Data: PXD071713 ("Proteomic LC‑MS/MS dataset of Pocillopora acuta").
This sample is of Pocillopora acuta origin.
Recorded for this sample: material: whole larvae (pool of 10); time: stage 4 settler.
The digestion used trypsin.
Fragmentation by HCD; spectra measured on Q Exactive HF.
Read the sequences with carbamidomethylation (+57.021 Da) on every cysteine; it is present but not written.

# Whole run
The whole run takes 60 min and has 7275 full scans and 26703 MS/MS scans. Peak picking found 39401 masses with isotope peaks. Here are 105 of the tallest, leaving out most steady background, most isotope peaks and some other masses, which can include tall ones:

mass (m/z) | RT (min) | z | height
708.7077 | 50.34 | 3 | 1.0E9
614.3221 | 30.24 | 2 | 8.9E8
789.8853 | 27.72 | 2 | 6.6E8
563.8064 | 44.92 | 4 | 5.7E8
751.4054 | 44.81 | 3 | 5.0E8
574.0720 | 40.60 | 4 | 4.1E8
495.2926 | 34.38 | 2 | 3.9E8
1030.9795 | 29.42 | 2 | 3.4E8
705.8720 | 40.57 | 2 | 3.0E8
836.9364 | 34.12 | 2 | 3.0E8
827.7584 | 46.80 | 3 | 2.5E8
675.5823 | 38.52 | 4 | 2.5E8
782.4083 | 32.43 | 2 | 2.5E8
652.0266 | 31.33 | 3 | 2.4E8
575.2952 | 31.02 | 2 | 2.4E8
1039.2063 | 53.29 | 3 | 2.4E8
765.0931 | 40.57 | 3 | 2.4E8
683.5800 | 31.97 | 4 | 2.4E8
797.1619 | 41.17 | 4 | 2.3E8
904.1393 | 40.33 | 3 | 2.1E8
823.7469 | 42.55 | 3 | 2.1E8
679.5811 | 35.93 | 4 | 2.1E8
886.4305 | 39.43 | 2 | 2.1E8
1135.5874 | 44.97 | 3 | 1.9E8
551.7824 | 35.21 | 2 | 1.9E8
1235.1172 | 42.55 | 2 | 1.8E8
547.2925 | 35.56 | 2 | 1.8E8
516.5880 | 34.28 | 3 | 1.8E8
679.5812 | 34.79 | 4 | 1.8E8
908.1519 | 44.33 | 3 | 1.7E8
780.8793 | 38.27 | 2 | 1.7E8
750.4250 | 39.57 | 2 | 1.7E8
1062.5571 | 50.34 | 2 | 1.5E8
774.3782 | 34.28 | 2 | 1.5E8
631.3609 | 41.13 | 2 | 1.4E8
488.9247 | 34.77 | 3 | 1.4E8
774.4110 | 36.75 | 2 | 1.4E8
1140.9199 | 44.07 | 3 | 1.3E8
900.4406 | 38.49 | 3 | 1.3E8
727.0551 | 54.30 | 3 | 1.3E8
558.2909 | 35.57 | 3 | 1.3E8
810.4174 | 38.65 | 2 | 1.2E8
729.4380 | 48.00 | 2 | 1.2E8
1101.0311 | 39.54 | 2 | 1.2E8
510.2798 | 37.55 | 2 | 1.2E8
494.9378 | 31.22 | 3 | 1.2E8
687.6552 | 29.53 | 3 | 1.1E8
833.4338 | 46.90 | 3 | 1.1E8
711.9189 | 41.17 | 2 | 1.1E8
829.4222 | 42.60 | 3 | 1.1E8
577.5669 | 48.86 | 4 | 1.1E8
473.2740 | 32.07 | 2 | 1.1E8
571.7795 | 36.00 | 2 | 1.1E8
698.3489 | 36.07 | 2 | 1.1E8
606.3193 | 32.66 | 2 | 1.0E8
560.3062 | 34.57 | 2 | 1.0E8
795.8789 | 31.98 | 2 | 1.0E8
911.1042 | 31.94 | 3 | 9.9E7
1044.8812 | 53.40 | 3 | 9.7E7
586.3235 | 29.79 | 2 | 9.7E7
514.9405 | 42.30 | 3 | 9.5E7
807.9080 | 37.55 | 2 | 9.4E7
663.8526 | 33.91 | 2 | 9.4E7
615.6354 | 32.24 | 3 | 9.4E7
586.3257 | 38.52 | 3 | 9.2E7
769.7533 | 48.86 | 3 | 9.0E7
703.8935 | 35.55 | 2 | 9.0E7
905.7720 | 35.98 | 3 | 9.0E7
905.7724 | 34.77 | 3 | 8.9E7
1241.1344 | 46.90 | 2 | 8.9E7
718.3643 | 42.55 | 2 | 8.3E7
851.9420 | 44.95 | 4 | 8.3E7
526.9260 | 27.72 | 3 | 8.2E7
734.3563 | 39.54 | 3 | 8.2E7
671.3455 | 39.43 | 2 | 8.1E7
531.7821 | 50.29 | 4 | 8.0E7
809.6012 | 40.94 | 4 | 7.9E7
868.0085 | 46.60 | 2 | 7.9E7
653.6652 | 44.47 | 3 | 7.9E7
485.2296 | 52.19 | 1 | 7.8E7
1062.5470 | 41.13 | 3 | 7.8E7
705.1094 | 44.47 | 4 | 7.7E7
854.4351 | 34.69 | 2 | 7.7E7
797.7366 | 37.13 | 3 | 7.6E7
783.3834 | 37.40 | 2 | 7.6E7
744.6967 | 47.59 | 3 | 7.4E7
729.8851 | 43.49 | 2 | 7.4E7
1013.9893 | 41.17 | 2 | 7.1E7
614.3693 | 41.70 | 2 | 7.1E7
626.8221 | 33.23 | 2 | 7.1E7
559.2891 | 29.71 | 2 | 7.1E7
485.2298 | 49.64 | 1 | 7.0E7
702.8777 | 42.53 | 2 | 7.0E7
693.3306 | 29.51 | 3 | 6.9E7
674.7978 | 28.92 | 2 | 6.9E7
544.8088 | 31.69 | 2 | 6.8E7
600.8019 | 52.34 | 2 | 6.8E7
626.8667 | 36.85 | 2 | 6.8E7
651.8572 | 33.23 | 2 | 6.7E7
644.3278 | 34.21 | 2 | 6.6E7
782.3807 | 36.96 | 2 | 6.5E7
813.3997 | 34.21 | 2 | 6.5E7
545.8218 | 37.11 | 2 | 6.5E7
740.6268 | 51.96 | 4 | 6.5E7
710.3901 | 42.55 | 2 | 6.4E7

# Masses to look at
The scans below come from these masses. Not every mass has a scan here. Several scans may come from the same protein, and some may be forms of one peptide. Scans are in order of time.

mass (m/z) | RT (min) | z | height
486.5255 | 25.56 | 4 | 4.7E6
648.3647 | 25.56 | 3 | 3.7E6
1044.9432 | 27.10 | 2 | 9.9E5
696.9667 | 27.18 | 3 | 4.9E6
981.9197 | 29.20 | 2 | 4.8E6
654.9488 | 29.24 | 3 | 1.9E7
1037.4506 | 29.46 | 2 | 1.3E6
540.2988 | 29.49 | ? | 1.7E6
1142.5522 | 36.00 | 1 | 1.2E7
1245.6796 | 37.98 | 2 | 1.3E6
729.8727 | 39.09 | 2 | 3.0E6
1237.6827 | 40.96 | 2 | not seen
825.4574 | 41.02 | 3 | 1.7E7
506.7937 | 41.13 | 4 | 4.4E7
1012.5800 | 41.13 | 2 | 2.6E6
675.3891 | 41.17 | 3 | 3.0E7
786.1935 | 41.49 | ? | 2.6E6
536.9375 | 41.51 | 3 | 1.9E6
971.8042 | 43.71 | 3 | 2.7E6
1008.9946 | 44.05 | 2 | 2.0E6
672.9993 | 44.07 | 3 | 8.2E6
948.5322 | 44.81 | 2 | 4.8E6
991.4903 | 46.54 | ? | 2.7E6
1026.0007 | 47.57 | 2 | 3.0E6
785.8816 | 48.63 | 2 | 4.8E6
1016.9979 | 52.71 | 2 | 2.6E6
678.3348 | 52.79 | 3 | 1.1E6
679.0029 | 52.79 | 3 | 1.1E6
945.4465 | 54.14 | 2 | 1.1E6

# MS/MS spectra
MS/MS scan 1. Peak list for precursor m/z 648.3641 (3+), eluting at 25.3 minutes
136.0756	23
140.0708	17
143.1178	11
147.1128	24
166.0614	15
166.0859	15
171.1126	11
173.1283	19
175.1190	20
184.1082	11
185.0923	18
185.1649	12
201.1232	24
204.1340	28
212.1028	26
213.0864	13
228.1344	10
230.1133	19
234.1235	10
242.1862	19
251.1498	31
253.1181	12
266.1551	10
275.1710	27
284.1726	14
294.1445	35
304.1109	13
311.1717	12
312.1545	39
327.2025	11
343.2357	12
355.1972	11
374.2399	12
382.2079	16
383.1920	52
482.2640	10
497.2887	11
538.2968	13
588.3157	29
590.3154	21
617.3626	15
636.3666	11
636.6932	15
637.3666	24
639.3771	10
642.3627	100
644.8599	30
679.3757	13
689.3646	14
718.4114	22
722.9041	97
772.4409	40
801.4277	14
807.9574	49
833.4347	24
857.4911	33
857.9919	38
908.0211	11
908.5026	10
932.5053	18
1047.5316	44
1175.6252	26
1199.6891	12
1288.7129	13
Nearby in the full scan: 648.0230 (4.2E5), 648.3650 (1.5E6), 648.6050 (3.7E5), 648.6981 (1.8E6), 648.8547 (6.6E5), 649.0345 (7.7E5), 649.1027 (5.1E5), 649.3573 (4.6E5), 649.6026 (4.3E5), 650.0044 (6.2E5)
Peaks accounted for: y1 147.1128, y2 204.1340, y3 275.1710, y4 374.2399, y6 590.3154, y7 718.4114, y8 833.4347, y9 932.5053, y10 1047.5316, y11 1175.6252, y11++ 588.3157, y12 1288.7129, y12++ 644.8599, y14++ 722.9041, y15++ 772.4409, y16++ 807.9574, y17++ 857.4911, y18++ 908.0211, b2 230.1133, b2-H2O 212.1028, b2-NH3 213.0864, b3-H2O 311.1717, b3-NH3 312.1545, b4-H2O 382.2079, b4-NH3 383.1920, b5-NH3 482.2640, b6-H2O 538.2968, b7-H2O 637.3666, b10-H2O++ 497.2887, parent-H2O+++ 642.3627, VA-CO internal 143.1178, VA internal 171.1126, TV-CO internal 173.1283, TV internal 201.1232, AVG internal 228.1344, IK internal 242.1862, VAVG internal 327.2025, y17++ 13C 857.9919
Top hit: QTVAVGVIKDVDKSEVAGK
How sure: 99%

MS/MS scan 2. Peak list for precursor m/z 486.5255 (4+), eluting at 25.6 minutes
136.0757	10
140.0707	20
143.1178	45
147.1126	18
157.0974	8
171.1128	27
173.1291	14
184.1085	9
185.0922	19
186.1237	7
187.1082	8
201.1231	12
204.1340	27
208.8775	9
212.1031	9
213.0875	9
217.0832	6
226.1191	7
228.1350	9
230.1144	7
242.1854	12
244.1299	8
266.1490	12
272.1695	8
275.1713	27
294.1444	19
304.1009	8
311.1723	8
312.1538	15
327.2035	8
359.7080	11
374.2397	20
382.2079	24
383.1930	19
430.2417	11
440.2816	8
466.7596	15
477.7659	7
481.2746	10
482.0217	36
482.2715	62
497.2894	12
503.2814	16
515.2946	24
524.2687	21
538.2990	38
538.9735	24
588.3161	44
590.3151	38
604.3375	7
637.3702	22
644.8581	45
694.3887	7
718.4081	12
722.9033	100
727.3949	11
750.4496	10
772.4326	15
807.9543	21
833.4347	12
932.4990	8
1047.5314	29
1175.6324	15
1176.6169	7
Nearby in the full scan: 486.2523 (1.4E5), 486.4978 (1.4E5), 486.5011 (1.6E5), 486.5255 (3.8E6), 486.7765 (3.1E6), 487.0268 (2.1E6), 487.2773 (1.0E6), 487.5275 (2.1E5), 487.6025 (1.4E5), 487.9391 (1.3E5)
The same neutral mass as scan 1, at another charge and at about the same time. The peaks in common include scan 1's y9, y10, y11, y11++, y12++, y14++, y15++ and y16++.
Peaks accounted for: y1 147.1126, y2 204.1340, y3 275.1713, y4 374.2397, y5 503.2814, y6 590.3151, y7 718.4081, y7++ 359.7080, y8 833.4347, y9 932.4990, y9++ 466.7596, y10 1047.5314, y10++ 524.2687, y11 1175.6324, y11++ 588.3161, y12++ 644.8581, y12+++ 430.2417, y13++ 694.3887, y14++ 722.9033, y14+++ 482.2715, y15++ 772.4326, y15+++ 515.2946, y16++ 807.9543, y16+++ 538.9735, b2 230.1144, y2-H2O 186.1237, y2-NH3 187.1082, b2-H2O 212.1031, b2-NH3 213.0875, b3-H2O 311.1723, b3-NH3 312.1538, b4-H2O 382.2079, b4-NH3 383.1930, b5-H2O 481.2746, b6-H2O 538.2990, b7-H2O 637.3702, b8-H2O 750.4496, b10-H2O++ 497.2894, b12-H2O++ 604.3375, parent-H2O++++ 482.0217, VA-CO internal 143.1178, VG internal 157.0974, VA internal 171.1128, TV-CO internal 173.1291, TV internal 201.1231, SE internal 217.0832, AVG internal 228.1350, IK internal 242.1854, KD internal 244.1299, VAVG internal 327.2035
Top hit: QTVAVGVIKDVDKSEVAGK
How sure: 99%

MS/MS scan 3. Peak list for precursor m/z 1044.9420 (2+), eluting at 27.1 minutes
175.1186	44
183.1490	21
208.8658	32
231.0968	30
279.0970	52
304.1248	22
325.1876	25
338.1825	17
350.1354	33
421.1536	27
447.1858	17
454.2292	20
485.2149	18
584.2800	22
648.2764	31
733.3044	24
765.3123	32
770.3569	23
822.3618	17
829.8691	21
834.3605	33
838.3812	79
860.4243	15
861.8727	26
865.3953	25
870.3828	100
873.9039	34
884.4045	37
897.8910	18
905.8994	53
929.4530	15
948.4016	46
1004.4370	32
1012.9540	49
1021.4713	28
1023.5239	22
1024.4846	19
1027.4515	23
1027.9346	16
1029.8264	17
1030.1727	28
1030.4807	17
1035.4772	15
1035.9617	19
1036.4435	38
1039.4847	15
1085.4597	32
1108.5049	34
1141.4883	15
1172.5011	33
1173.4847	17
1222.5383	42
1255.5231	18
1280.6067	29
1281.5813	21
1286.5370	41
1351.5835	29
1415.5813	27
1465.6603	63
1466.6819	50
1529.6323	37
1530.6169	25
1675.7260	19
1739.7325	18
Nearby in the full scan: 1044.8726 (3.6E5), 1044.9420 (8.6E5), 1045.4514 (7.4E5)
Peaks accounted for: y1 175.1186, y2 338.1825, y3 485.2149, y4 648.2764, y5 834.3605, y6 948.4016, y7 1085.4597, y8 1172.5011, y9 1286.5370, y10 1415.5813, y11 1529.6323, y11++ 765.3123, y13 1739.7325, y13++ 870.3828, y14++ 905.8994, b2 279.0970, b3 350.1354, b4 447.1858, b9 1004.4370, b10 1141.4883, b11 1255.5231, y4-CH4SO 584.2800, y5-CH4SO 770.3569, y6-CH4SO 884.4045, y9-CH4SO 1222.5383, y10-CH4SO 1351.5835, y13-CH4SO++ 838.3812, y13-NH3++ 861.8727, y14-CH4SO++ 873.9039, parent-NH3++ 1036.4435, PIN internal 325.1876, PINE internal 454.2292
Top hit: YDAPINENSHNWYM[Oxidation]YR
How sure: 99%

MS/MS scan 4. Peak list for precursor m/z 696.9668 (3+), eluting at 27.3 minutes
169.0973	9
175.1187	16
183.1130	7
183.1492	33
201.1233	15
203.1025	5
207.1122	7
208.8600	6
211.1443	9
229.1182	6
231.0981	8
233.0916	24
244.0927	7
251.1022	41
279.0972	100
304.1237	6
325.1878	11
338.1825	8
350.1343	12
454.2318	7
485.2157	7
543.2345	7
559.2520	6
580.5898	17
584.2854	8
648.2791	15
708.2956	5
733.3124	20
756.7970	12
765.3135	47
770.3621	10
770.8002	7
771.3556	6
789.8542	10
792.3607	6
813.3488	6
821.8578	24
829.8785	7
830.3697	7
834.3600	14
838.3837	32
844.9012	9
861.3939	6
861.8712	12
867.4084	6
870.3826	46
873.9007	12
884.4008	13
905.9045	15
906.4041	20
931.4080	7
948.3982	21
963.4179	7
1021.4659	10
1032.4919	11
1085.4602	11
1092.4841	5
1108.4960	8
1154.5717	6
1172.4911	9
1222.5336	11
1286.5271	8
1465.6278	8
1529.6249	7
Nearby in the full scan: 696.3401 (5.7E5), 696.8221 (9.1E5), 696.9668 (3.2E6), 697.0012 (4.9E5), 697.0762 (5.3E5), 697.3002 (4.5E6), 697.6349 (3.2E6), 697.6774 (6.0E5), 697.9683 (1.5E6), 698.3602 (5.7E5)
The same neutral mass as scan 3, at another charge and at about the same time. Shared peaks include that scan's y6, y7, y8, y9, y11, y11++, y13++ and y14++.
Peaks accounted for: y1 175.1187, y2 338.1825, y3 485.2157, y4 648.2791, y5 834.3600, y6 948.3982, y7 1085.4602, y7++ 543.2345, y8 1172.4911, y9 1286.5271, y10++ 708.2956, y11 1529.6249, y11++ 765.3135, y12++ 821.8578, y13++ 870.3826, y13+++ 580.5898, y14++ 905.9045, y15++ 963.4179, b2 279.0972, b3 350.1343, y4-CH4SO 584.2854, y5-CH4SO 770.3621, y6-CH4SO 884.4008, y7-CH4SO 1021.4659, y8-CH4SO 1108.4960, y9-CH4SO 1222.5336, y11-CH4SO 1465.6278, y11-CH4SO++ 733.3124, y11-NH3++ 756.7970, y12-CH4SO++ 789.8542, y12-NH3++ 813.3488, y13-CH4SO++ 838.3837, y13-NH3++ 861.8712, y14-CH4SO++ 873.9007, a2 251.1022, AP internal 169.0973, PI-CO internal 183.1492, PI internal 211.1443, NE internal 244.0927, PIN internal 325.1878, PINE internal 454.2318, y14++ 13C 906.4041
Top hit: YDAPINENSHNWYM[Oxidation]YR
How sure: 99%

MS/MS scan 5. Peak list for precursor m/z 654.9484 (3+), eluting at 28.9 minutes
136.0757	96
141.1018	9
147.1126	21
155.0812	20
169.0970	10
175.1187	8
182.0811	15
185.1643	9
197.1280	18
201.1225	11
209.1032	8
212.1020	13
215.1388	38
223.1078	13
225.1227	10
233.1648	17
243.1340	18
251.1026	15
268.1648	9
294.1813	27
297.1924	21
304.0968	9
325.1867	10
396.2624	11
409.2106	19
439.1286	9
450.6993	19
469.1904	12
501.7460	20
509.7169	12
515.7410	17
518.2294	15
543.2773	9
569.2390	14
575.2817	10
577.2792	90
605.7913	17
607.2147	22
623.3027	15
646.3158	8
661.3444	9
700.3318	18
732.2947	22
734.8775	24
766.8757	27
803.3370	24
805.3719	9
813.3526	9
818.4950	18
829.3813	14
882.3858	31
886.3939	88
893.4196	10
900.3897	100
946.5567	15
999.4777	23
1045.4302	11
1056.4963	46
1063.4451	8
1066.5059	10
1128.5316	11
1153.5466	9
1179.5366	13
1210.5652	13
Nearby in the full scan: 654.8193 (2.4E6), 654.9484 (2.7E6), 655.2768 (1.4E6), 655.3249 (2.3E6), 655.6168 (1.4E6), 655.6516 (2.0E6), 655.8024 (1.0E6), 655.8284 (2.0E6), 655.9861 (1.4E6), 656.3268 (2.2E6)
Peaks accounted for: y1 147.1126, y2 294.1813, y3 409.2106, y4 569.2390, y5 732.2947, y6 803.3370, b7 813.3526, b8 900.3897, b8++ 450.6993, b9 1063.4451, b8-H2O 882.3858, b9-H2O 1045.4302, a2 233.1648, YCD internal 439.1286, PAYCD internal 607.2147, imm. Y 136.0757
Top hit: LFDEHGNSYPAYCDFK
How sure: 99%

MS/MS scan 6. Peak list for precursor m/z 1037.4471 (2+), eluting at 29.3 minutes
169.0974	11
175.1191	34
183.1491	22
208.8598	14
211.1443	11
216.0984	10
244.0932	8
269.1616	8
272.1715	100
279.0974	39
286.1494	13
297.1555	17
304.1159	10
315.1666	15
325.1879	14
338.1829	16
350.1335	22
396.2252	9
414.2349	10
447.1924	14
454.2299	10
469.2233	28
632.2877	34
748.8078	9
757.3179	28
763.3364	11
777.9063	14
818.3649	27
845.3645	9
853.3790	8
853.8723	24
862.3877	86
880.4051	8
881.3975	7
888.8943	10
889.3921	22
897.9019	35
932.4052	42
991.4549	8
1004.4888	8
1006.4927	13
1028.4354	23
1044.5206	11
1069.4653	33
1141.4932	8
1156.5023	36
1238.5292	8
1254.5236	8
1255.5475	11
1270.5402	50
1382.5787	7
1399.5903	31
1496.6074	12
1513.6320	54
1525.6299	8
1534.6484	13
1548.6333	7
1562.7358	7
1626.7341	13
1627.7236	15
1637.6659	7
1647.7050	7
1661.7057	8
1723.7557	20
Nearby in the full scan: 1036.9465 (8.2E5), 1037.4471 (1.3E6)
Peaks accounted for: y1 175.1191, y2 338.1829, y3 469.2233, y4 632.2877, y5 818.3649, y6 932.4052, y7 1069.4653, y8 1156.5023, y9 1270.5402, y10 1399.5903, y11 1513.6320, y11++ 757.3179, y13 1723.7557, y13++ 862.3877, y14++ 897.9019, b2 279.0974, b3 350.1335, b4 447.1924, b10 1141.4932, b11 1255.5475, y11-NH3 1496.6074, y11-NH3++ 748.8078, y13-H2O++ 853.3790, y13-NH3++ 853.8723, y14-H2O++ 888.8943, y14-NH3++ 889.3921, parent-NH3++ 1028.4354, AP internal 169.0974, PI-CO internal 183.1491, PI internal 211.1443, NE-CO internal 216.0984, NE internal 244.0932, PIN internal 325.1879, APIN internal 396.2252, PINE internal 454.2299
Top hit: YDAPINENSHNWYMYR selected as M+1
How sure: 99%

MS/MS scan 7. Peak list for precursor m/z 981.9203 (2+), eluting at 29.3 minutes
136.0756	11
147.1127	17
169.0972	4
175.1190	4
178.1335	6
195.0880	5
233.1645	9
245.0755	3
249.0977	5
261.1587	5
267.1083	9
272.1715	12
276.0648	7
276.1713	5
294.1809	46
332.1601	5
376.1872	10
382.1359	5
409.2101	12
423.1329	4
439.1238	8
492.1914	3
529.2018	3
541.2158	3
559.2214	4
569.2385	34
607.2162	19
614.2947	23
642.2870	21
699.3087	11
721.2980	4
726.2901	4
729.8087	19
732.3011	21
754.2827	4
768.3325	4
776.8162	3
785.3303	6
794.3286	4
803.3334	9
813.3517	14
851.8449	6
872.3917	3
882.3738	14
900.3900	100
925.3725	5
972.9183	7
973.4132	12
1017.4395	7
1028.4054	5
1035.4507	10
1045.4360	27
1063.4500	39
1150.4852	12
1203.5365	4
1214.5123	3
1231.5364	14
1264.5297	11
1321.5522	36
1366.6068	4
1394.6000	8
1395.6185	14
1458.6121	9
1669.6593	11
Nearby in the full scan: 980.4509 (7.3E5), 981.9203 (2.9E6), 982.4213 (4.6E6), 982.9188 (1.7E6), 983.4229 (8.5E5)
The same neutral mass as scan 5, in a different charge state and at about the same time. Shared peaks include scan 5's b8, b9, y1, y2, y3, y4, y5 and y6.
Peaks accounted for: y1 147.1127, y2 294.1809, y3 409.2101, y4 569.2385, y5 732.3011, y6 803.3334, y9 1150.4852, y10 1264.5297, y11 1321.5522, y12 1458.6121, y12++ 729.8087, y13++ 794.3286, y14++ 851.8449, y15++ 925.3725, b2 261.1587, b3 376.1872, b5 642.2870, b6 699.3087, b7 813.3517, b8 900.3900, b9 1063.4500, b11 1231.5364, b12 1394.6000, b14 1669.6593, y2-H2O 276.1713, y6-H2O 785.3303, y12-NH3++ 721.2980, b8-H2O 882.3738, b9-H2O 1045.4360, b11-NH3 1214.5123, a2 233.1645, a5 614.2947, a8 872.3917, a9 1035.4507, a11 1203.5365, a12 1366.6068, parent-H2O++ 972.9183, parent-NH3++ 973.4132, PA internal 169.0972, HG internal 195.0880, DE internal 245.0755, EH-H2O internal 249.0977, EH internal 267.1083, CD internal 276.0648, YPA internal 332.1601, DEH internal 382.1359, CDF internal 423.1329, PAYC internal 492.1914, FDEH internal 529.2018, PAYCD internal 607.2162, PAYCDF internal 754.2827, imm. Y 136.0756
Top hit: LFDEHGNSYPAYCDFK
How sure: 99%

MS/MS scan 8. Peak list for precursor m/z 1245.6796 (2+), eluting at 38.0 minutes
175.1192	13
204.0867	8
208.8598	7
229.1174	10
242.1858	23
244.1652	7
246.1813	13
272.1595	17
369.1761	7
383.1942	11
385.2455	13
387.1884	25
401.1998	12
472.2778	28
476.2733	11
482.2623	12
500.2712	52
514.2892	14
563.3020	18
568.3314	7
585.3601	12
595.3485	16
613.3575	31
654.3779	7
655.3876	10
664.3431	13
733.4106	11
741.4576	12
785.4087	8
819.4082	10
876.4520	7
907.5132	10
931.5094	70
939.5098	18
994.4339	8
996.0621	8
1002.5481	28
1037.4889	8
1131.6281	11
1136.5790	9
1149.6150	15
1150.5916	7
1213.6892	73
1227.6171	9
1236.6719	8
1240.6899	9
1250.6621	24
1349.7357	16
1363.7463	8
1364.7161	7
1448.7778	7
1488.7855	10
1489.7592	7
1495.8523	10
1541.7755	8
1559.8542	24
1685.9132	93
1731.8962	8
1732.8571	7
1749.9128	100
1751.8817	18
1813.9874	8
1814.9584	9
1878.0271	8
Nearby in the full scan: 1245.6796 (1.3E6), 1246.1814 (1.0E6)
Peaks accounted for: y2 246.1813, y4 476.2733, y5 563.3020, y7 733.4106, y9 931.5094, y10 1002.5481, y11 1149.6150, y12 1250.6621, y13 1349.7357, y17 1749.9128, y18 1878.0271, y18++ 939.5098, y19++ 996.0621, y22++ 1131.6281, b2 229.1174, b4 387.1884, b5 500.2712, b6 613.3575, b7 741.4576, b12 1240.6899, b15 1559.8542, b18 1814.9584, y17-CH4SO 1685.9132, y17-H2O 1731.8962, y18-CH4SO++ 907.5132, b4-H2O 369.1761, b5-H2O 482.2623, b6-H2O 595.3485, b15-CH4SO 1495.8523, a5 472.2778, a6 585.3601, parent-CH4SO++ 1213.6892, parent-H2O++ 1236.6719, LK internal 242.1858, TGI internal 272.1595, TGIL internal 385.2455
Top hit: VETGILKPGM[Oxidation]VVTFAPTGLSTEVK
How sure: 99%

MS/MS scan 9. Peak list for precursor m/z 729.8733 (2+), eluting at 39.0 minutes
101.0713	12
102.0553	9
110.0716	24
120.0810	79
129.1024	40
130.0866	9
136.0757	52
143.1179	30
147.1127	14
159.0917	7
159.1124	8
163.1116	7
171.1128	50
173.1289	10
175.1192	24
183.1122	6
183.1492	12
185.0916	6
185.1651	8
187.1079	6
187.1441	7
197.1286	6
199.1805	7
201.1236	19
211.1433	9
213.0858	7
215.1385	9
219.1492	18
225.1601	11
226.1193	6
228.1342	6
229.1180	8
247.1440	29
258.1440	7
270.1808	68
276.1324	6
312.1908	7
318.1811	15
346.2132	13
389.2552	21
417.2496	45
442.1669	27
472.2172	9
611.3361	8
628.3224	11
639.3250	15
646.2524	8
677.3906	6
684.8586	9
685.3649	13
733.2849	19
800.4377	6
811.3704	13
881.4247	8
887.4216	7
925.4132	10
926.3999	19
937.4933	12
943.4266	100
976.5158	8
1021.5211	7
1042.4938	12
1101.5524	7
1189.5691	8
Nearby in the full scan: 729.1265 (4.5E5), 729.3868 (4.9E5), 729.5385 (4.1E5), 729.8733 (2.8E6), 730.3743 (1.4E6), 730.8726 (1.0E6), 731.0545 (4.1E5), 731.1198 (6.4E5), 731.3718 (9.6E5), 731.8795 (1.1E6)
Peaks accounted for: y4 442.1669, y6 646.2524, y7 733.2849, y9 943.4266, y9++ 472.2172, y10 1042.4938, y11 1189.5691, b2 171.1128, b3 270.1808, b4 417.2496, y9-H2O 925.4132, y9-NH3 926.3999, a2 143.1179, a4 389.2552, IS-CO internal 173.1289, IS-H2O internal 183.1122, PI-CO internal 183.1492, VP internal 197.1286, IS internal 201.1236, PI internal 211.1433, VF-CO internal 219.1492, VF internal 247.1440, ISG internal 258.1440, VVF internal 346.2132, PISGFH internal 639.3250, imm. H 110.0716, imm. F 120.0810
Top hit: AVVFVPISGFHGDN
How sure: 99%

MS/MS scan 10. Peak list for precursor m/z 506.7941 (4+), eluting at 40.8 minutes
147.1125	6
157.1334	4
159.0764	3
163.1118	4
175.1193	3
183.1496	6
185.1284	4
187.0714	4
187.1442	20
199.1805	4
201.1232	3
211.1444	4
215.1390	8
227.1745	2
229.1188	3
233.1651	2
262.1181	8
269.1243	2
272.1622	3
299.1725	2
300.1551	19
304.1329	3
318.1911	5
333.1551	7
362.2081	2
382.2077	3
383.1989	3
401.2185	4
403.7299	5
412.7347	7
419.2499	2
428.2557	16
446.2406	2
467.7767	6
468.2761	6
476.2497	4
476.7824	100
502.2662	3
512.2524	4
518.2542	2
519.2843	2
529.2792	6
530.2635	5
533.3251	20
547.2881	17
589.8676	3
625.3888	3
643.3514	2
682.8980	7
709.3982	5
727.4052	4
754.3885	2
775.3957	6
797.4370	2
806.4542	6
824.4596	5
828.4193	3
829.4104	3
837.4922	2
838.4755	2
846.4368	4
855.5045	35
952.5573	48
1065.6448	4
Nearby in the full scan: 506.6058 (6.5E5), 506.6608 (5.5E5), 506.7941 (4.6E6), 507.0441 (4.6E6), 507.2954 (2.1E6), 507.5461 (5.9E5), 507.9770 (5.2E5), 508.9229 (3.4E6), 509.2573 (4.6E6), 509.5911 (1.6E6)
Peaks accounted for: y1 147.1125, y7 855.5045, y7++ 428.2557, y8 952.5573, y8++ 476.7824, y8+++ 318.1911, y9 1065.6448, y9++ 533.3251, y10++ 589.8676, y11++ 625.3888, y12++ 682.8980, b2 215.1390, b3 362.2081, b4 476.2497, b5 547.2881, b7 775.3957, b8 846.4368, y7-H2O 837.4922, y7-NH3 838.4755, y7-H2O++ 419.2499, y8-H2O++ 467.7767, b5-H2O 529.2792, b5-NH3 530.2635, b6-NH3 643.3514, b8-H2O 828.4193, b8-NH3 829.4104, a2 187.1442, AL-CO internal 157.1334, DA-CO internal 159.0764, LP-CO internal 183.1496, AL internal 185.1284, DA internal 187.0714, IL-CO internal 199.1805, LD-CO internal 201.1232, LP internal 211.1444, IL internal 227.1745, LD internal 229.1188, FN internal 262.1181, NAL internal 299.1725, ALD internal 300.1551, FNA internal 333.1551, LFNA internal 446.2406, PERPTK internal 709.3982, y8-H2O++ 13C 468.2761
Top hit: TLFNALDAILPPERPTKK
How sure: 99%

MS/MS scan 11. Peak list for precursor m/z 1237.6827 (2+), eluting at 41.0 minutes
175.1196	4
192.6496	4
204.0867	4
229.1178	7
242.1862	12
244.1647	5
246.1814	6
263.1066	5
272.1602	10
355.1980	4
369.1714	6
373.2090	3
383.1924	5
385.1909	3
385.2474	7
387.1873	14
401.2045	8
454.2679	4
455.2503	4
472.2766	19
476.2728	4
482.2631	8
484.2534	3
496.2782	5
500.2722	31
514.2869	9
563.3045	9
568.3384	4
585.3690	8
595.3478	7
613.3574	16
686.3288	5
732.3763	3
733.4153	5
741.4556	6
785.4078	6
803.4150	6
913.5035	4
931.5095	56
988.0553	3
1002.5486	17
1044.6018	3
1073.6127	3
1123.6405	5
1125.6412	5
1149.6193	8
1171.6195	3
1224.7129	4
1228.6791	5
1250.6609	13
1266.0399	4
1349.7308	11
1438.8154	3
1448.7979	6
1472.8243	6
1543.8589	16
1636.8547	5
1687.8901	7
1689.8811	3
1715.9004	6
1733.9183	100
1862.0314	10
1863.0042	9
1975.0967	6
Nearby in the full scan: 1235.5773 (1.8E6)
Against scan 8, the neutral mass is about 15.99 Da lighter. The peaks in common include scan 8's y4, y5, y7, y9, y10, y11, y12 and y13. Shifted by that mass, divided by the ion's charge: that scan's b12 to 1224.7129, b15 to 1543.8589, y17 to 1733.9183, y18 to 1862.0314, y19++ to 988.0553.
Peaks accounted for: y2 246.1814, y4 476.2728, y5 563.3045, y7 733.4153, y9 931.5095, y10 1002.5486, y11 1149.6193, y12 1250.6609, y13 1349.7308, y14 1448.7979, y16 1636.8547, y17 1733.9183, y18 1862.0314, y19 1975.0967, y19++ 988.0553, y20++ 1044.6018, y22++ 1123.6405, b2 229.1178, b4 387.1873, b5 500.2722, b6 613.3574, b7 741.4556, b11 1125.6412, b12 1224.7129, b14 1472.8243, b15 1543.8589, y9-H2O 913.5035, y17-H2O 1715.9004, b4-H2O 369.1714, b5-H2O 482.2631, b6-H2O 595.3478, a5 472.2766, parent-H2O++ 1228.6791, LK internal 242.1862, TGI internal 272.1602, PGMV internal 385.1909, TGIL internal 385.2474, ETGI internal 401.2045
Top hit: VETGILKPGMVVTFAPTGLSTEVK
How sure: 99%

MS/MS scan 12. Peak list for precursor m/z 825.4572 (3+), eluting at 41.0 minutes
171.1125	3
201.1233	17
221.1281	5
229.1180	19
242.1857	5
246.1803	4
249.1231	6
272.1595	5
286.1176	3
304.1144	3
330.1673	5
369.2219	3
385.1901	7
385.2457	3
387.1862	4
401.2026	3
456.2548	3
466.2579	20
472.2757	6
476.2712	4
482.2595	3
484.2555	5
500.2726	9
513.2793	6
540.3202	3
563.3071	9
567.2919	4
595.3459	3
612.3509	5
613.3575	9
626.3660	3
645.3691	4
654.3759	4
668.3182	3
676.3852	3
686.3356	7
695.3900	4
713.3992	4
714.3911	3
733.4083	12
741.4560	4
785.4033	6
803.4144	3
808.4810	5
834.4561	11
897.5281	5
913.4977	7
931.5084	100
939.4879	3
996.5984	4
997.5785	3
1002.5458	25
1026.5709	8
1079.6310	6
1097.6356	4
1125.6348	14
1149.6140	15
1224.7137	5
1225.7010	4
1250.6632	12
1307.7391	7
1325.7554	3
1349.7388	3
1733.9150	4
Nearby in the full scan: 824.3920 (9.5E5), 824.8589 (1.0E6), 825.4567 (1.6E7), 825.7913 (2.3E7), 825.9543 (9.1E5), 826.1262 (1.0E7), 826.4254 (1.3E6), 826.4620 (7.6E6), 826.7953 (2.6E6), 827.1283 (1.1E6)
The same neutral mass as scan 11, in a different charge state and at about the same time. Shared peaks include scan 11's y5, y7, y9, y10, y11, y12, y13 and y17.
Peaks accounted for: y2 246.1803, y4 476.2712, y5 563.3071, y6 676.3852, y7 733.4083, y8 834.4561, y9 931.5084, y9++ 466.2579, y10 1002.5458, y11 1149.6140, y12 1250.6632, y13 1349.7388, y17 1733.9150, b2 229.1180, b3 330.1673, b4 387.1862, b5 500.2726, b6 613.3575, b7 741.4560, b10 1026.5709, b11 1125.6348, b12 1224.7137, b13 1325.7554, y9-H2O 913.4977, b5-H2O 482.2595, b6-H2O 595.3459, b13-H2O 1307.7391, b13-H2O++ 654.3759, a2 201.1233, a5 472.2757, a11 1097.6356, GI internal 171.1125, TF-CO internal 221.1281, LK internal 242.1857, TF internal 249.1231, TGI internal 272.1595, PGMV internal 385.1901, TGIL internal 385.2457, ETGI internal 401.2026, PGMVV internal 484.2555
Top hit: VETGILKPGMVVTFAPTGLSTEVK
How sure: 99%

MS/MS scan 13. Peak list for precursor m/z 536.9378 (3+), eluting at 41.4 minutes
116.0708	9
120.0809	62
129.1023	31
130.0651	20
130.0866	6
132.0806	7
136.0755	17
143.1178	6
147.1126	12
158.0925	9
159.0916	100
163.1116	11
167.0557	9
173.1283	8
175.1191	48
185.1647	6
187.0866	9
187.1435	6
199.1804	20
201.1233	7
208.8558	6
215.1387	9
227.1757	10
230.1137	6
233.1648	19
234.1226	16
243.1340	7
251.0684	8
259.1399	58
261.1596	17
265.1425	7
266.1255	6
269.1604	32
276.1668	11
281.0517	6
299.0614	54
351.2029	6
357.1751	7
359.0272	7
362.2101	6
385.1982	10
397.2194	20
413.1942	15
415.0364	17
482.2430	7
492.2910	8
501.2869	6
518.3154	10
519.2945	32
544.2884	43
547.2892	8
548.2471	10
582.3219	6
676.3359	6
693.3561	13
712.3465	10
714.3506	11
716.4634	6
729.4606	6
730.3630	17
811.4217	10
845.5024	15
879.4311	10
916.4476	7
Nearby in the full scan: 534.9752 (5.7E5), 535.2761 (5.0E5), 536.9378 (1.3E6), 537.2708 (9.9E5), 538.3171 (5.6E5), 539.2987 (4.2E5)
Peaks accounted for: y2 269.1604, y4 397.2194, y5 544.2884, y6 730.3630, y7 916.4476, b2 276.1668, b6 693.3561, b7 879.4311, b2-NH3 259.1399, b5-H2O 547.2892, b6-NH3 676.3359, GAH internal 266.1255, FGAH internal 413.1942, imm. F 120.0809, imm. W 159.0916
Top hit: KFSTTQWWFGAHL
How sure: 99%

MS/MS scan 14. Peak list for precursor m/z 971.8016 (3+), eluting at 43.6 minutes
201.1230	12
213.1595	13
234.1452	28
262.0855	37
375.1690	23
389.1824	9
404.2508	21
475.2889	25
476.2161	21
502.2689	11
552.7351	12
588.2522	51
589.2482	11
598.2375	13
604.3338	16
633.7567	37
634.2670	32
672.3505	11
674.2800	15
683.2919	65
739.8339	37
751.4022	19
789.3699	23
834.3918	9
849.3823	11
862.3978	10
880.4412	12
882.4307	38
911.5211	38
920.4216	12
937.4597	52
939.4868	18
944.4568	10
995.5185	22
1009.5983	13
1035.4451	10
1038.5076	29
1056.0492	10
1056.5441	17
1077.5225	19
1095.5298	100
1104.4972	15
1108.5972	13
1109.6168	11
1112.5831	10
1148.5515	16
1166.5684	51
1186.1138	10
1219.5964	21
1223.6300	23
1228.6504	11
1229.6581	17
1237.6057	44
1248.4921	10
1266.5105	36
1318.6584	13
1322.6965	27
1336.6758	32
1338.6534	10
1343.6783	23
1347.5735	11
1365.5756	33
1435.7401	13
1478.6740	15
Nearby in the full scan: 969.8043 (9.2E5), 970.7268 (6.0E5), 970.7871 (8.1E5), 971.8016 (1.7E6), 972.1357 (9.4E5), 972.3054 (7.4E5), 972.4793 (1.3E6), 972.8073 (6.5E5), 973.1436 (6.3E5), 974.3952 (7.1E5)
Peaks accounted for: y2 234.1452, y4 404.2508, y5 475.2889, y6 604.3338, y7 751.4022, y8 880.4412, y9 937.4597, y10 1038.5076, y11 1095.5298, y12 1166.5684, y13 1237.6057, y14 1336.6758, y15 1435.7401, y25++ 1219.5964, b2 262.0855, b3 375.1690, b4 476.2161, b8 849.3823, b9 920.4216, b10 1035.4451, b12 1266.5105, b13 1365.5756, b14 1478.6740, y11-H2O 1077.5225, y12-H2O 1148.5515, y14-H2O 1318.6584, b12-H2O 1248.4921, b13-H2O 1347.5735, IS internal 201.1230, VL internal 213.1595
Top hit: NM[Oxidation]ITGTSQADCAVLVVAAGTGEFEAGISK
How sure: 99%

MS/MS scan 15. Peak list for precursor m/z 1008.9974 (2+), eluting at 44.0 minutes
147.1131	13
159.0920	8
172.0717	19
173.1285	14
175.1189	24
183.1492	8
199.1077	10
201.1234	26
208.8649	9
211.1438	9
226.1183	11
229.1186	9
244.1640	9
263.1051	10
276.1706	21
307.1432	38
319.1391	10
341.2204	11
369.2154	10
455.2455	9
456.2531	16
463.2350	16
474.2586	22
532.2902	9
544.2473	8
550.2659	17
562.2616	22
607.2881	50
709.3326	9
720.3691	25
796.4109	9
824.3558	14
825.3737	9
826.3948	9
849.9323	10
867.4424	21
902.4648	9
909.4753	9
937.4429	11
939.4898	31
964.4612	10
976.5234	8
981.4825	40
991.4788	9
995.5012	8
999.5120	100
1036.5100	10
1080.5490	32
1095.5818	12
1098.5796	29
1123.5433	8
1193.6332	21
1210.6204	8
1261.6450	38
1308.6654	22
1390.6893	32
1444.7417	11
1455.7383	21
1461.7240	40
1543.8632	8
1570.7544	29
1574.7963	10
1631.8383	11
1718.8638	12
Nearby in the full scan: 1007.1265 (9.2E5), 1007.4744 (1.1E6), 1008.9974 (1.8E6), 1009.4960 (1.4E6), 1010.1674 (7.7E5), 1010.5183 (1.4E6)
Peaks accounted for: y1 147.1131, y2 307.1432, y4 463.2350, y5 550.2659, y6 607.2881, y7 720.3691, y8 867.4424, y9 981.4825, y10 1080.5490, y11 1193.6332, y12 1308.6654, y13 1455.7383, y14 1570.7544, y15++ 849.9323, b2 172.0717, b3 319.1391, b5 562.2616, b6 709.3326, b7 824.3558, b8 937.4429, b9 1036.5100, y9-NH3 964.4612, b5-H2O 544.2473, DI-CO internal 201.1234, DI internal 229.1186, DF internal 263.1051, FK internal 276.1706
Top hit: GNFKDFDIVNFLGSGVCK
How sure: 99%

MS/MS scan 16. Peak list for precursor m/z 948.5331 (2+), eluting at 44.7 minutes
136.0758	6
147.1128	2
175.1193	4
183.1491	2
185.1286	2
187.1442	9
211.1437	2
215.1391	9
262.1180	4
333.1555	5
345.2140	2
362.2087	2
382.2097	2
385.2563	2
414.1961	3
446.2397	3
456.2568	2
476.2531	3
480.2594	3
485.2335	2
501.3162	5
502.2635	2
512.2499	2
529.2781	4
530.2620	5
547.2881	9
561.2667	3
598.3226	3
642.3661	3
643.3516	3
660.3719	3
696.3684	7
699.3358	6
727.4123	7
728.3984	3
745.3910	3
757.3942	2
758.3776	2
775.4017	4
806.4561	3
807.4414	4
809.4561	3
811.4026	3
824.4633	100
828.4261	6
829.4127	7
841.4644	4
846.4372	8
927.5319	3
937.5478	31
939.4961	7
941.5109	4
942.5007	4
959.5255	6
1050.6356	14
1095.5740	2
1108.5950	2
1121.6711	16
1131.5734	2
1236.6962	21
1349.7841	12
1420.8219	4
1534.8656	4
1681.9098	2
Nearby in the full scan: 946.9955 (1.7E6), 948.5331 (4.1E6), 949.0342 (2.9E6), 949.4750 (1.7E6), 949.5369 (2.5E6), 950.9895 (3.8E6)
Against scan 10, this peptide measures about 128.10 Da lighter. The peaks in common include that scan's b2, b3, b4, b5, b7, b8 and y1. Shifted by that mass: scan 10's y7 to 727.4123 (y6 here), y8 to 824.4633 (y7 here), y9 to 937.5478 (y8 here).
Peaks accounted for: y1 147.1128, y3 345.2140, y4 501.3162, y6 727.4123, y7 824.4633, y8 937.5478, y9 1050.6356, y10 1121.6711, y11 1236.6962, y12 1349.7841, y13 1420.8219, y14 1534.8656, y15++ 841.4644, b2 215.1391, b3 362.2087, b4 476.2531, b5 547.2881, b6 660.3719, b7 775.4017, b8 846.4372, b9 959.5255, y7-H2O 806.4561, y7-NH3 807.4414, b5-H2O 529.2781, b5-NH3 530.2620, b6-H2O 642.3661, b6-NH3 643.3516, b7-H2O 757.3942, b7-NH3 758.3776, b8-H2O 828.4261, b8-NH3 829.4127, b9-H2O 941.5109, b9-NH3 942.5007, a2 187.1442, LP-CO internal 183.1491, AL internal 185.1286, LP internal 211.1437, FN internal 262.1180, FNA internal 333.1555, NALD internal 414.1961, LFNA internal 446.2397, PPER internal 480.2594
Top hit: TLFNALDAILPPERPTK
How sure: 99%

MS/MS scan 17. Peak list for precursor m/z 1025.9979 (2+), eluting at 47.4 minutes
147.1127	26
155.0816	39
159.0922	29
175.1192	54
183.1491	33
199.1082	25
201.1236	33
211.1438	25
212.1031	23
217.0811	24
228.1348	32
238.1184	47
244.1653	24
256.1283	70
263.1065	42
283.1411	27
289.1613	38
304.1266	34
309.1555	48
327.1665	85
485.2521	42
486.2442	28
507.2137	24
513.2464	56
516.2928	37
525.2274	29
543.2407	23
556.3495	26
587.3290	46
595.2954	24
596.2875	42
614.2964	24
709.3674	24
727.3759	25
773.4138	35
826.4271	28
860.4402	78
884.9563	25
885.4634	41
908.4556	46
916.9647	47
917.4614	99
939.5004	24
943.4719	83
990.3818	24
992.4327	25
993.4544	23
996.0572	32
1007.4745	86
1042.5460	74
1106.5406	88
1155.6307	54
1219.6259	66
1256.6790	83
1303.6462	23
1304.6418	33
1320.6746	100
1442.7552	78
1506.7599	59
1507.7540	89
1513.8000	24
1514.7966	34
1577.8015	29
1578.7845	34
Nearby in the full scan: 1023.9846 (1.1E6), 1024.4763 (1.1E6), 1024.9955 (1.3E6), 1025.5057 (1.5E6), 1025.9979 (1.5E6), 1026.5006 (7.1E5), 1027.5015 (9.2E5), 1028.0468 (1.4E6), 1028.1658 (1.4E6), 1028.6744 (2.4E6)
Peaks accounted for: y1 175.1192, y2 289.1613, y4 516.2928, y5 587.3290, y6 773.4138, y7 860.4402, y8 1007.4745, y9 1106.5406, y10 1219.6259, y11 1320.6746, y12 1506.7599, y13 1577.8015, y16++ 916.9647, b2 217.0811, b6 543.2407, y8-CH4SO 943.4719, y9-CH4SO 1042.5460, y10-CH4SO 1155.6307, y11-CH4SO 1256.6790, y11-NH3 1303.6462, y12-CH4SO 1442.7552, y13-CH4SO 1513.8000, y16-CH4SO++ 884.9563, y16-NH3++ 908.4556, b6-H2O 525.2274, PGT-H2O internal 238.1184, PGT internal 256.1283, PGTA internal 327.1665, WANI internal 485.2521, PGTAW internal 513.2464, PGTAWT internal 614.2964, imm. W 159.0922, y16-CH4SO++ 13C 885.4634, y16++ 13C 917.4614, y11-NH3 13C 1304.6418, y12 13C 1507.7540, y13-CH4SO 13C 1514.7966
Top hit: SEPGTAWTLVM[Oxidation]SWANINR selected as M+2
How sure: 99%

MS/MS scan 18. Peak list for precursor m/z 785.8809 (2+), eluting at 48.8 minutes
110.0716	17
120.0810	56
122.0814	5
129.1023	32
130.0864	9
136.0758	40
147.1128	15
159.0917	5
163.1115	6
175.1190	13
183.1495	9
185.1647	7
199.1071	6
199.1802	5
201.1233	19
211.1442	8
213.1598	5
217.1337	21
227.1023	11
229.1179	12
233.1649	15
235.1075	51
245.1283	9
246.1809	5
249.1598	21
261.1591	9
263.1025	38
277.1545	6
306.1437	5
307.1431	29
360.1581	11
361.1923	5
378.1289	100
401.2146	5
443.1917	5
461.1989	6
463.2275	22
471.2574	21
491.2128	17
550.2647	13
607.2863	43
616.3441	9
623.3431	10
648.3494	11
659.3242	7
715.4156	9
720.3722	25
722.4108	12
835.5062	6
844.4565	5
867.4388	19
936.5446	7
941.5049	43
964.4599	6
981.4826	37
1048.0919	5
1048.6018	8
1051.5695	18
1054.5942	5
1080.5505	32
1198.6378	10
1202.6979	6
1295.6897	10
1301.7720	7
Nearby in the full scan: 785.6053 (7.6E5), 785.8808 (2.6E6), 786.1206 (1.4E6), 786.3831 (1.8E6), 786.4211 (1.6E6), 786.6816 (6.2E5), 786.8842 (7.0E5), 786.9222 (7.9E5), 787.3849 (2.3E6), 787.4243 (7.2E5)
Compared with scan 15, this peptide measures about 446.23 Da lighter. Recurring here: that scan's y1, y2, y5, y6, y7, y8, y9 and y10. Moved by the same mass: that scan's b6 to 263.1025 (b2 here), b7 to 378.1289 (b3 here), b8 to 491.2128 (b4 here).
Peaks accounted for: y1 147.1128, y2 307.1431, y5 550.2647, y6 607.2863, y7 720.3722, y8 867.4388, y9 981.4826, y10 1080.5505, b2 263.1025, b3 378.1289, b4 491.2128, y1-H2O 129.1023, y1-NH3 130.0864, a2 235.1075, IV-CO internal 185.1647, DI-CO internal 201.1233, IV internal 213.1598, DI internal 229.1179, FL-CO internal 233.1649, FL internal 261.1591, imm. F 120.0810
Top hit: DFDIVNFLGSGVCK
How sure: 99%

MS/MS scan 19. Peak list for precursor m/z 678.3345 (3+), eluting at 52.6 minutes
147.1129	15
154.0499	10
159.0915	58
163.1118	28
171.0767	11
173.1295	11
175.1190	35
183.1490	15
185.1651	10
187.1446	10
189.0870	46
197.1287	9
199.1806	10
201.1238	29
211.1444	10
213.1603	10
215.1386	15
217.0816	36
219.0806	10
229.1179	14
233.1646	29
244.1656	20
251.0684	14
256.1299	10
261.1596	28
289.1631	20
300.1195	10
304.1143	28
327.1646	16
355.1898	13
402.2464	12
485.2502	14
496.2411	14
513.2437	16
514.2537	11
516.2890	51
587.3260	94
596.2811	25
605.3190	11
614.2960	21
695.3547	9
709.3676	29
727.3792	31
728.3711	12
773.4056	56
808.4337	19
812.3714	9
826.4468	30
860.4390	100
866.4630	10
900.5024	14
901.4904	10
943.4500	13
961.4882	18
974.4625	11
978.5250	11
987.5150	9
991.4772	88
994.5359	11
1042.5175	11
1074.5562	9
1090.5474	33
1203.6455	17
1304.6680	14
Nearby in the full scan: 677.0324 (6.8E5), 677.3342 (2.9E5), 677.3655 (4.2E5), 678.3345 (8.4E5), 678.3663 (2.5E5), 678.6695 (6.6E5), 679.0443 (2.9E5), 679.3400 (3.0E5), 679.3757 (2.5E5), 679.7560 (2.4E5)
Peaks accounted for: y1 175.1190, y2 289.1631, y3 402.2464, y4 516.2890, y5 587.3260, y6 773.4056, y7 860.4390, y8 991.4772, y8++ 496.2411, y9 1090.5474, y11 1304.6680, b2 217.0816, b9 943.4500, b10 1042.5175, y8-NH3 974.4625, a2 189.0870, LV-CO internal 185.1651, TL-CO internal 187.1446, TL-H2O internal 197.1287, LV internal 213.1603, TL internal 215.1386, MS internal 219.0806, PGT internal 256.1299, PGTA internal 327.1646, WANI internal 485.2502, PGTAW internal 513.2437, PGTAWT internal 614.2960, imm. W 159.0915
Top hit: SEPGTAWTLVMSWANINR
How sure: 99%

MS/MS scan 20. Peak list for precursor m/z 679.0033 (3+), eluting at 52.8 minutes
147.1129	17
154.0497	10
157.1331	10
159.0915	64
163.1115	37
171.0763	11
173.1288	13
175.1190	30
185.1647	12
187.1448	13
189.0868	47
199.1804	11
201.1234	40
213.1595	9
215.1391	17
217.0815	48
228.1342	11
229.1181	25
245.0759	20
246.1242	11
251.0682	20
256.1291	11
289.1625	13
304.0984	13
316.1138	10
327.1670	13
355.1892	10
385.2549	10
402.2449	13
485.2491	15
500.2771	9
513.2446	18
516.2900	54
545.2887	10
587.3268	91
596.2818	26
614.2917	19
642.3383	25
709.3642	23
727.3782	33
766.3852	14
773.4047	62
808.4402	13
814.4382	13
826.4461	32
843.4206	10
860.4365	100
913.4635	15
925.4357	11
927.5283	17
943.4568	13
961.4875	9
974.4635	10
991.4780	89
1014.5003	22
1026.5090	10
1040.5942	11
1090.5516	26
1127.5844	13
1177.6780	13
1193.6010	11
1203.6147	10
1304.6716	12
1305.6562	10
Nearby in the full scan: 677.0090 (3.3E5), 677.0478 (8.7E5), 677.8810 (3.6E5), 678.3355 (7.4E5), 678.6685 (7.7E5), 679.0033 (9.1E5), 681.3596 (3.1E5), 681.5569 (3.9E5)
Peaks accounted for: y1 175.1190, y2 289.1625, y3 402.2449, y4 516.2900, y5 587.3268, y6 773.4047, y7 860.4365, y8 991.4780, y9 1090.5516, y10 1203.6147, y11 1304.6716, b2 217.0815, b9 943.4568, y7-NH3 843.4206, y8-NH3 974.4635, b9-H2O 925.4357, a2 189.0868, LV-CO internal 185.1647, TL-CO internal 187.1448, LV internal 213.1595, TL internal 215.1391, NI internal 228.1342, PGT internal 256.1291, PGTA internal 327.1670, WANI internal 485.2491, PGTAW internal 513.2446, PGTAWT internal 614.2917, imm. W 159.0915
Top hit: SEPGTAWTLVMSWANINR selected as M+2
How sure: 99%

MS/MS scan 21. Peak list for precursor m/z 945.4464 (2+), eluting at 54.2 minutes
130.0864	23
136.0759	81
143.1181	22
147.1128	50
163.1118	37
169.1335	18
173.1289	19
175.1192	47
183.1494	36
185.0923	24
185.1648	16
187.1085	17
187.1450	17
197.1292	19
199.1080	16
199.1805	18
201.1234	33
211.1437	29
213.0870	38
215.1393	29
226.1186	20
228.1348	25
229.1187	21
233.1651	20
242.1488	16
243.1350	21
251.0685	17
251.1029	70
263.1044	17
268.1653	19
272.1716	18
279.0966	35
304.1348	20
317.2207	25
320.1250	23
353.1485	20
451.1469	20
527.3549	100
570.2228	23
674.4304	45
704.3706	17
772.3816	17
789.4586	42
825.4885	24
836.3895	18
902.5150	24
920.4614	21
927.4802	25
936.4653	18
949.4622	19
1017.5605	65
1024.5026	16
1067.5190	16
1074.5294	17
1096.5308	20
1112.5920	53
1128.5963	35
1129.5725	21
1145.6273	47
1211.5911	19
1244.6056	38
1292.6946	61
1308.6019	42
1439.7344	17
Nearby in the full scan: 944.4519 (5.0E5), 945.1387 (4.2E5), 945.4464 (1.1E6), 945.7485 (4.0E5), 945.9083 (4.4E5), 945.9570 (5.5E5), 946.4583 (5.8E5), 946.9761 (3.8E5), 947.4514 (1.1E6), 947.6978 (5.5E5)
Peaks accounted for: y1 147.1128, y3 317.2207, y5 527.3549, y6 674.4304, y7 789.4586, y9 1017.5605, y10 1145.6273, y11 1292.6946, y12 1439.7344, b2 279.0966, b4 451.1469, y1-NH3 130.0864, y10-NH3 1128.5963, a2 251.1029, PLG internal 268.1653, DGF internal 320.1250, imm. Y 136.0759
Top hit: DYDGFFQDIDFPLGIK
How sure: 90%

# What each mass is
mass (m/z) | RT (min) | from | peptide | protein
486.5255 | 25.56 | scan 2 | QTVAVGVIKDVDKSEVAGK | EF1-alpha
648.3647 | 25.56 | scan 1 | QTVAVGVIKDVDKSEVAGK | EF1-alpha
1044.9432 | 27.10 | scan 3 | YDAPINENSHNWYM[Oxidation]YR | Fibrinogen C-terminal domain-containing protein (A0A3M6TLC2)
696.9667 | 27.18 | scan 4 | YDAPINENSHNWYM[Oxidation]YR | Fibrinogen C-terminal domain-containing protein (A0A3M6TLC2)
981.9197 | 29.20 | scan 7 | LFDEHGNSYPAYCDFK | Fibrinogen C-terminal domain-containing protein (A0A3M6TLC2)
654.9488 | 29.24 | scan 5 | LFDEHGNSYPAYCDFK | Fibrinogen C-terminal domain-containing protein (A0A3M6TLC2)
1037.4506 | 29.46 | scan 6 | YDAPINENSHNWYMYR selected as M+1 | Fibrinogen C-terminal domain-containing protein (A0A3M6TLC2)
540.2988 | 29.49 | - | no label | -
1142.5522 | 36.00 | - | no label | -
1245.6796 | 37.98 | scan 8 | VETGILKPGM[Oxidation]VVTFAPTGLSTEVK | EF1-alpha
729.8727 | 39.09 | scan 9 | AVVFVPISGFHGDN | EF1-alpha
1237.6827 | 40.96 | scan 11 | VETGILKPGMVVTFAPTGLSTEVK | EF1-alpha
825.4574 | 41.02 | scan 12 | VETGILKPGMVVTFAPTGLSTEVK | EF1-alpha
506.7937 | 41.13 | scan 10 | TLFNALDAILPPERPTKK | EF1-alpha
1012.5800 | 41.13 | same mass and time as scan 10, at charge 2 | TLFNALDAILPPERPTKK | EF1-alpha
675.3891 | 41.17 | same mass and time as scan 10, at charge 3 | TLFNALDAILPPERPTKK | EF1-alpha
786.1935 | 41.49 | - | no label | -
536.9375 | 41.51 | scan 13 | KFSTTQWWFGAHL | Fibrinogen C-terminal domain-containing protein (A0A3M6TLC2)
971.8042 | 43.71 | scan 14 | NM[Oxidation]ITGTSQADCAVLVVAAGTGEFEAGISK | EF1-alpha
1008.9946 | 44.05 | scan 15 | GNFKDFDIVNFLGSGVCK | Fibrinogen C-terminal domain-containing protein (A0A3M6TLC2)
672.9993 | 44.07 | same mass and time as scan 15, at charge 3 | GNFKDFDIVNFLGSGVCK | Fibrinogen C-terminal domain-containing protein (A0A3M6TLC2)
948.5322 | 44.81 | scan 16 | TLFNALDAILPPERPTK | EF1-alpha
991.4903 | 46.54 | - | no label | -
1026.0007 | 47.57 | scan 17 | SEPGTAWTLVM[Oxidation]SWANINR selected as M+2 | Fibrinogen C-terminal domain-containing protein (A0A3M6TLC2)
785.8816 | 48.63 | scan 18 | DFDIVNFLGSGVCK | Fibrinogen C-terminal domain-containing protein (A0A3M6TLC2)
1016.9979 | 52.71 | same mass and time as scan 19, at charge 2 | SEPGTAWTLVMSWANINR | Fibrinogen C-terminal domain-containing protein (A0A3M6TLC2)
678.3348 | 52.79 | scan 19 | SEPGTAWTLVMSWANINR | Fibrinogen C-terminal domain-containing protein (A0A3M6TLC2)
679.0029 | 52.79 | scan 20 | SEPGTAWTLVMSWANINR selected as M+2 | Fibrinogen C-terminal domain-containing protein (A0A3M6TLC2)
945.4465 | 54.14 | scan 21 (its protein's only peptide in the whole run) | DYDGFFQDIDFPLGIK | Group XV phospholipase A2 (A0A3M6TCE7) (rests on one peptide)

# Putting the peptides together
- Scans 1, 2, 8, 9, 10, 11, 12, 14 and 16: 6 peptides of Elongation factor 1-alpha (EF1-alpha, Q2V085, Pocillopora damicornis). These scans cover residues 101-129, 187-200, 227-244, 267-290 and 431-449 of its 462 residues.
- Scans 3, 4, 5, 6, 7, 13, 15, 17, 18, 19 and 20: 6 peptides of Fibrinogen C-terminal domain-containing protein (pdam_00023544, A0A3M6TLC2, Pocillopora damicornis). These scans cover residues 71-104, 116-131, 166-183 and 251-263 of its 263 residues.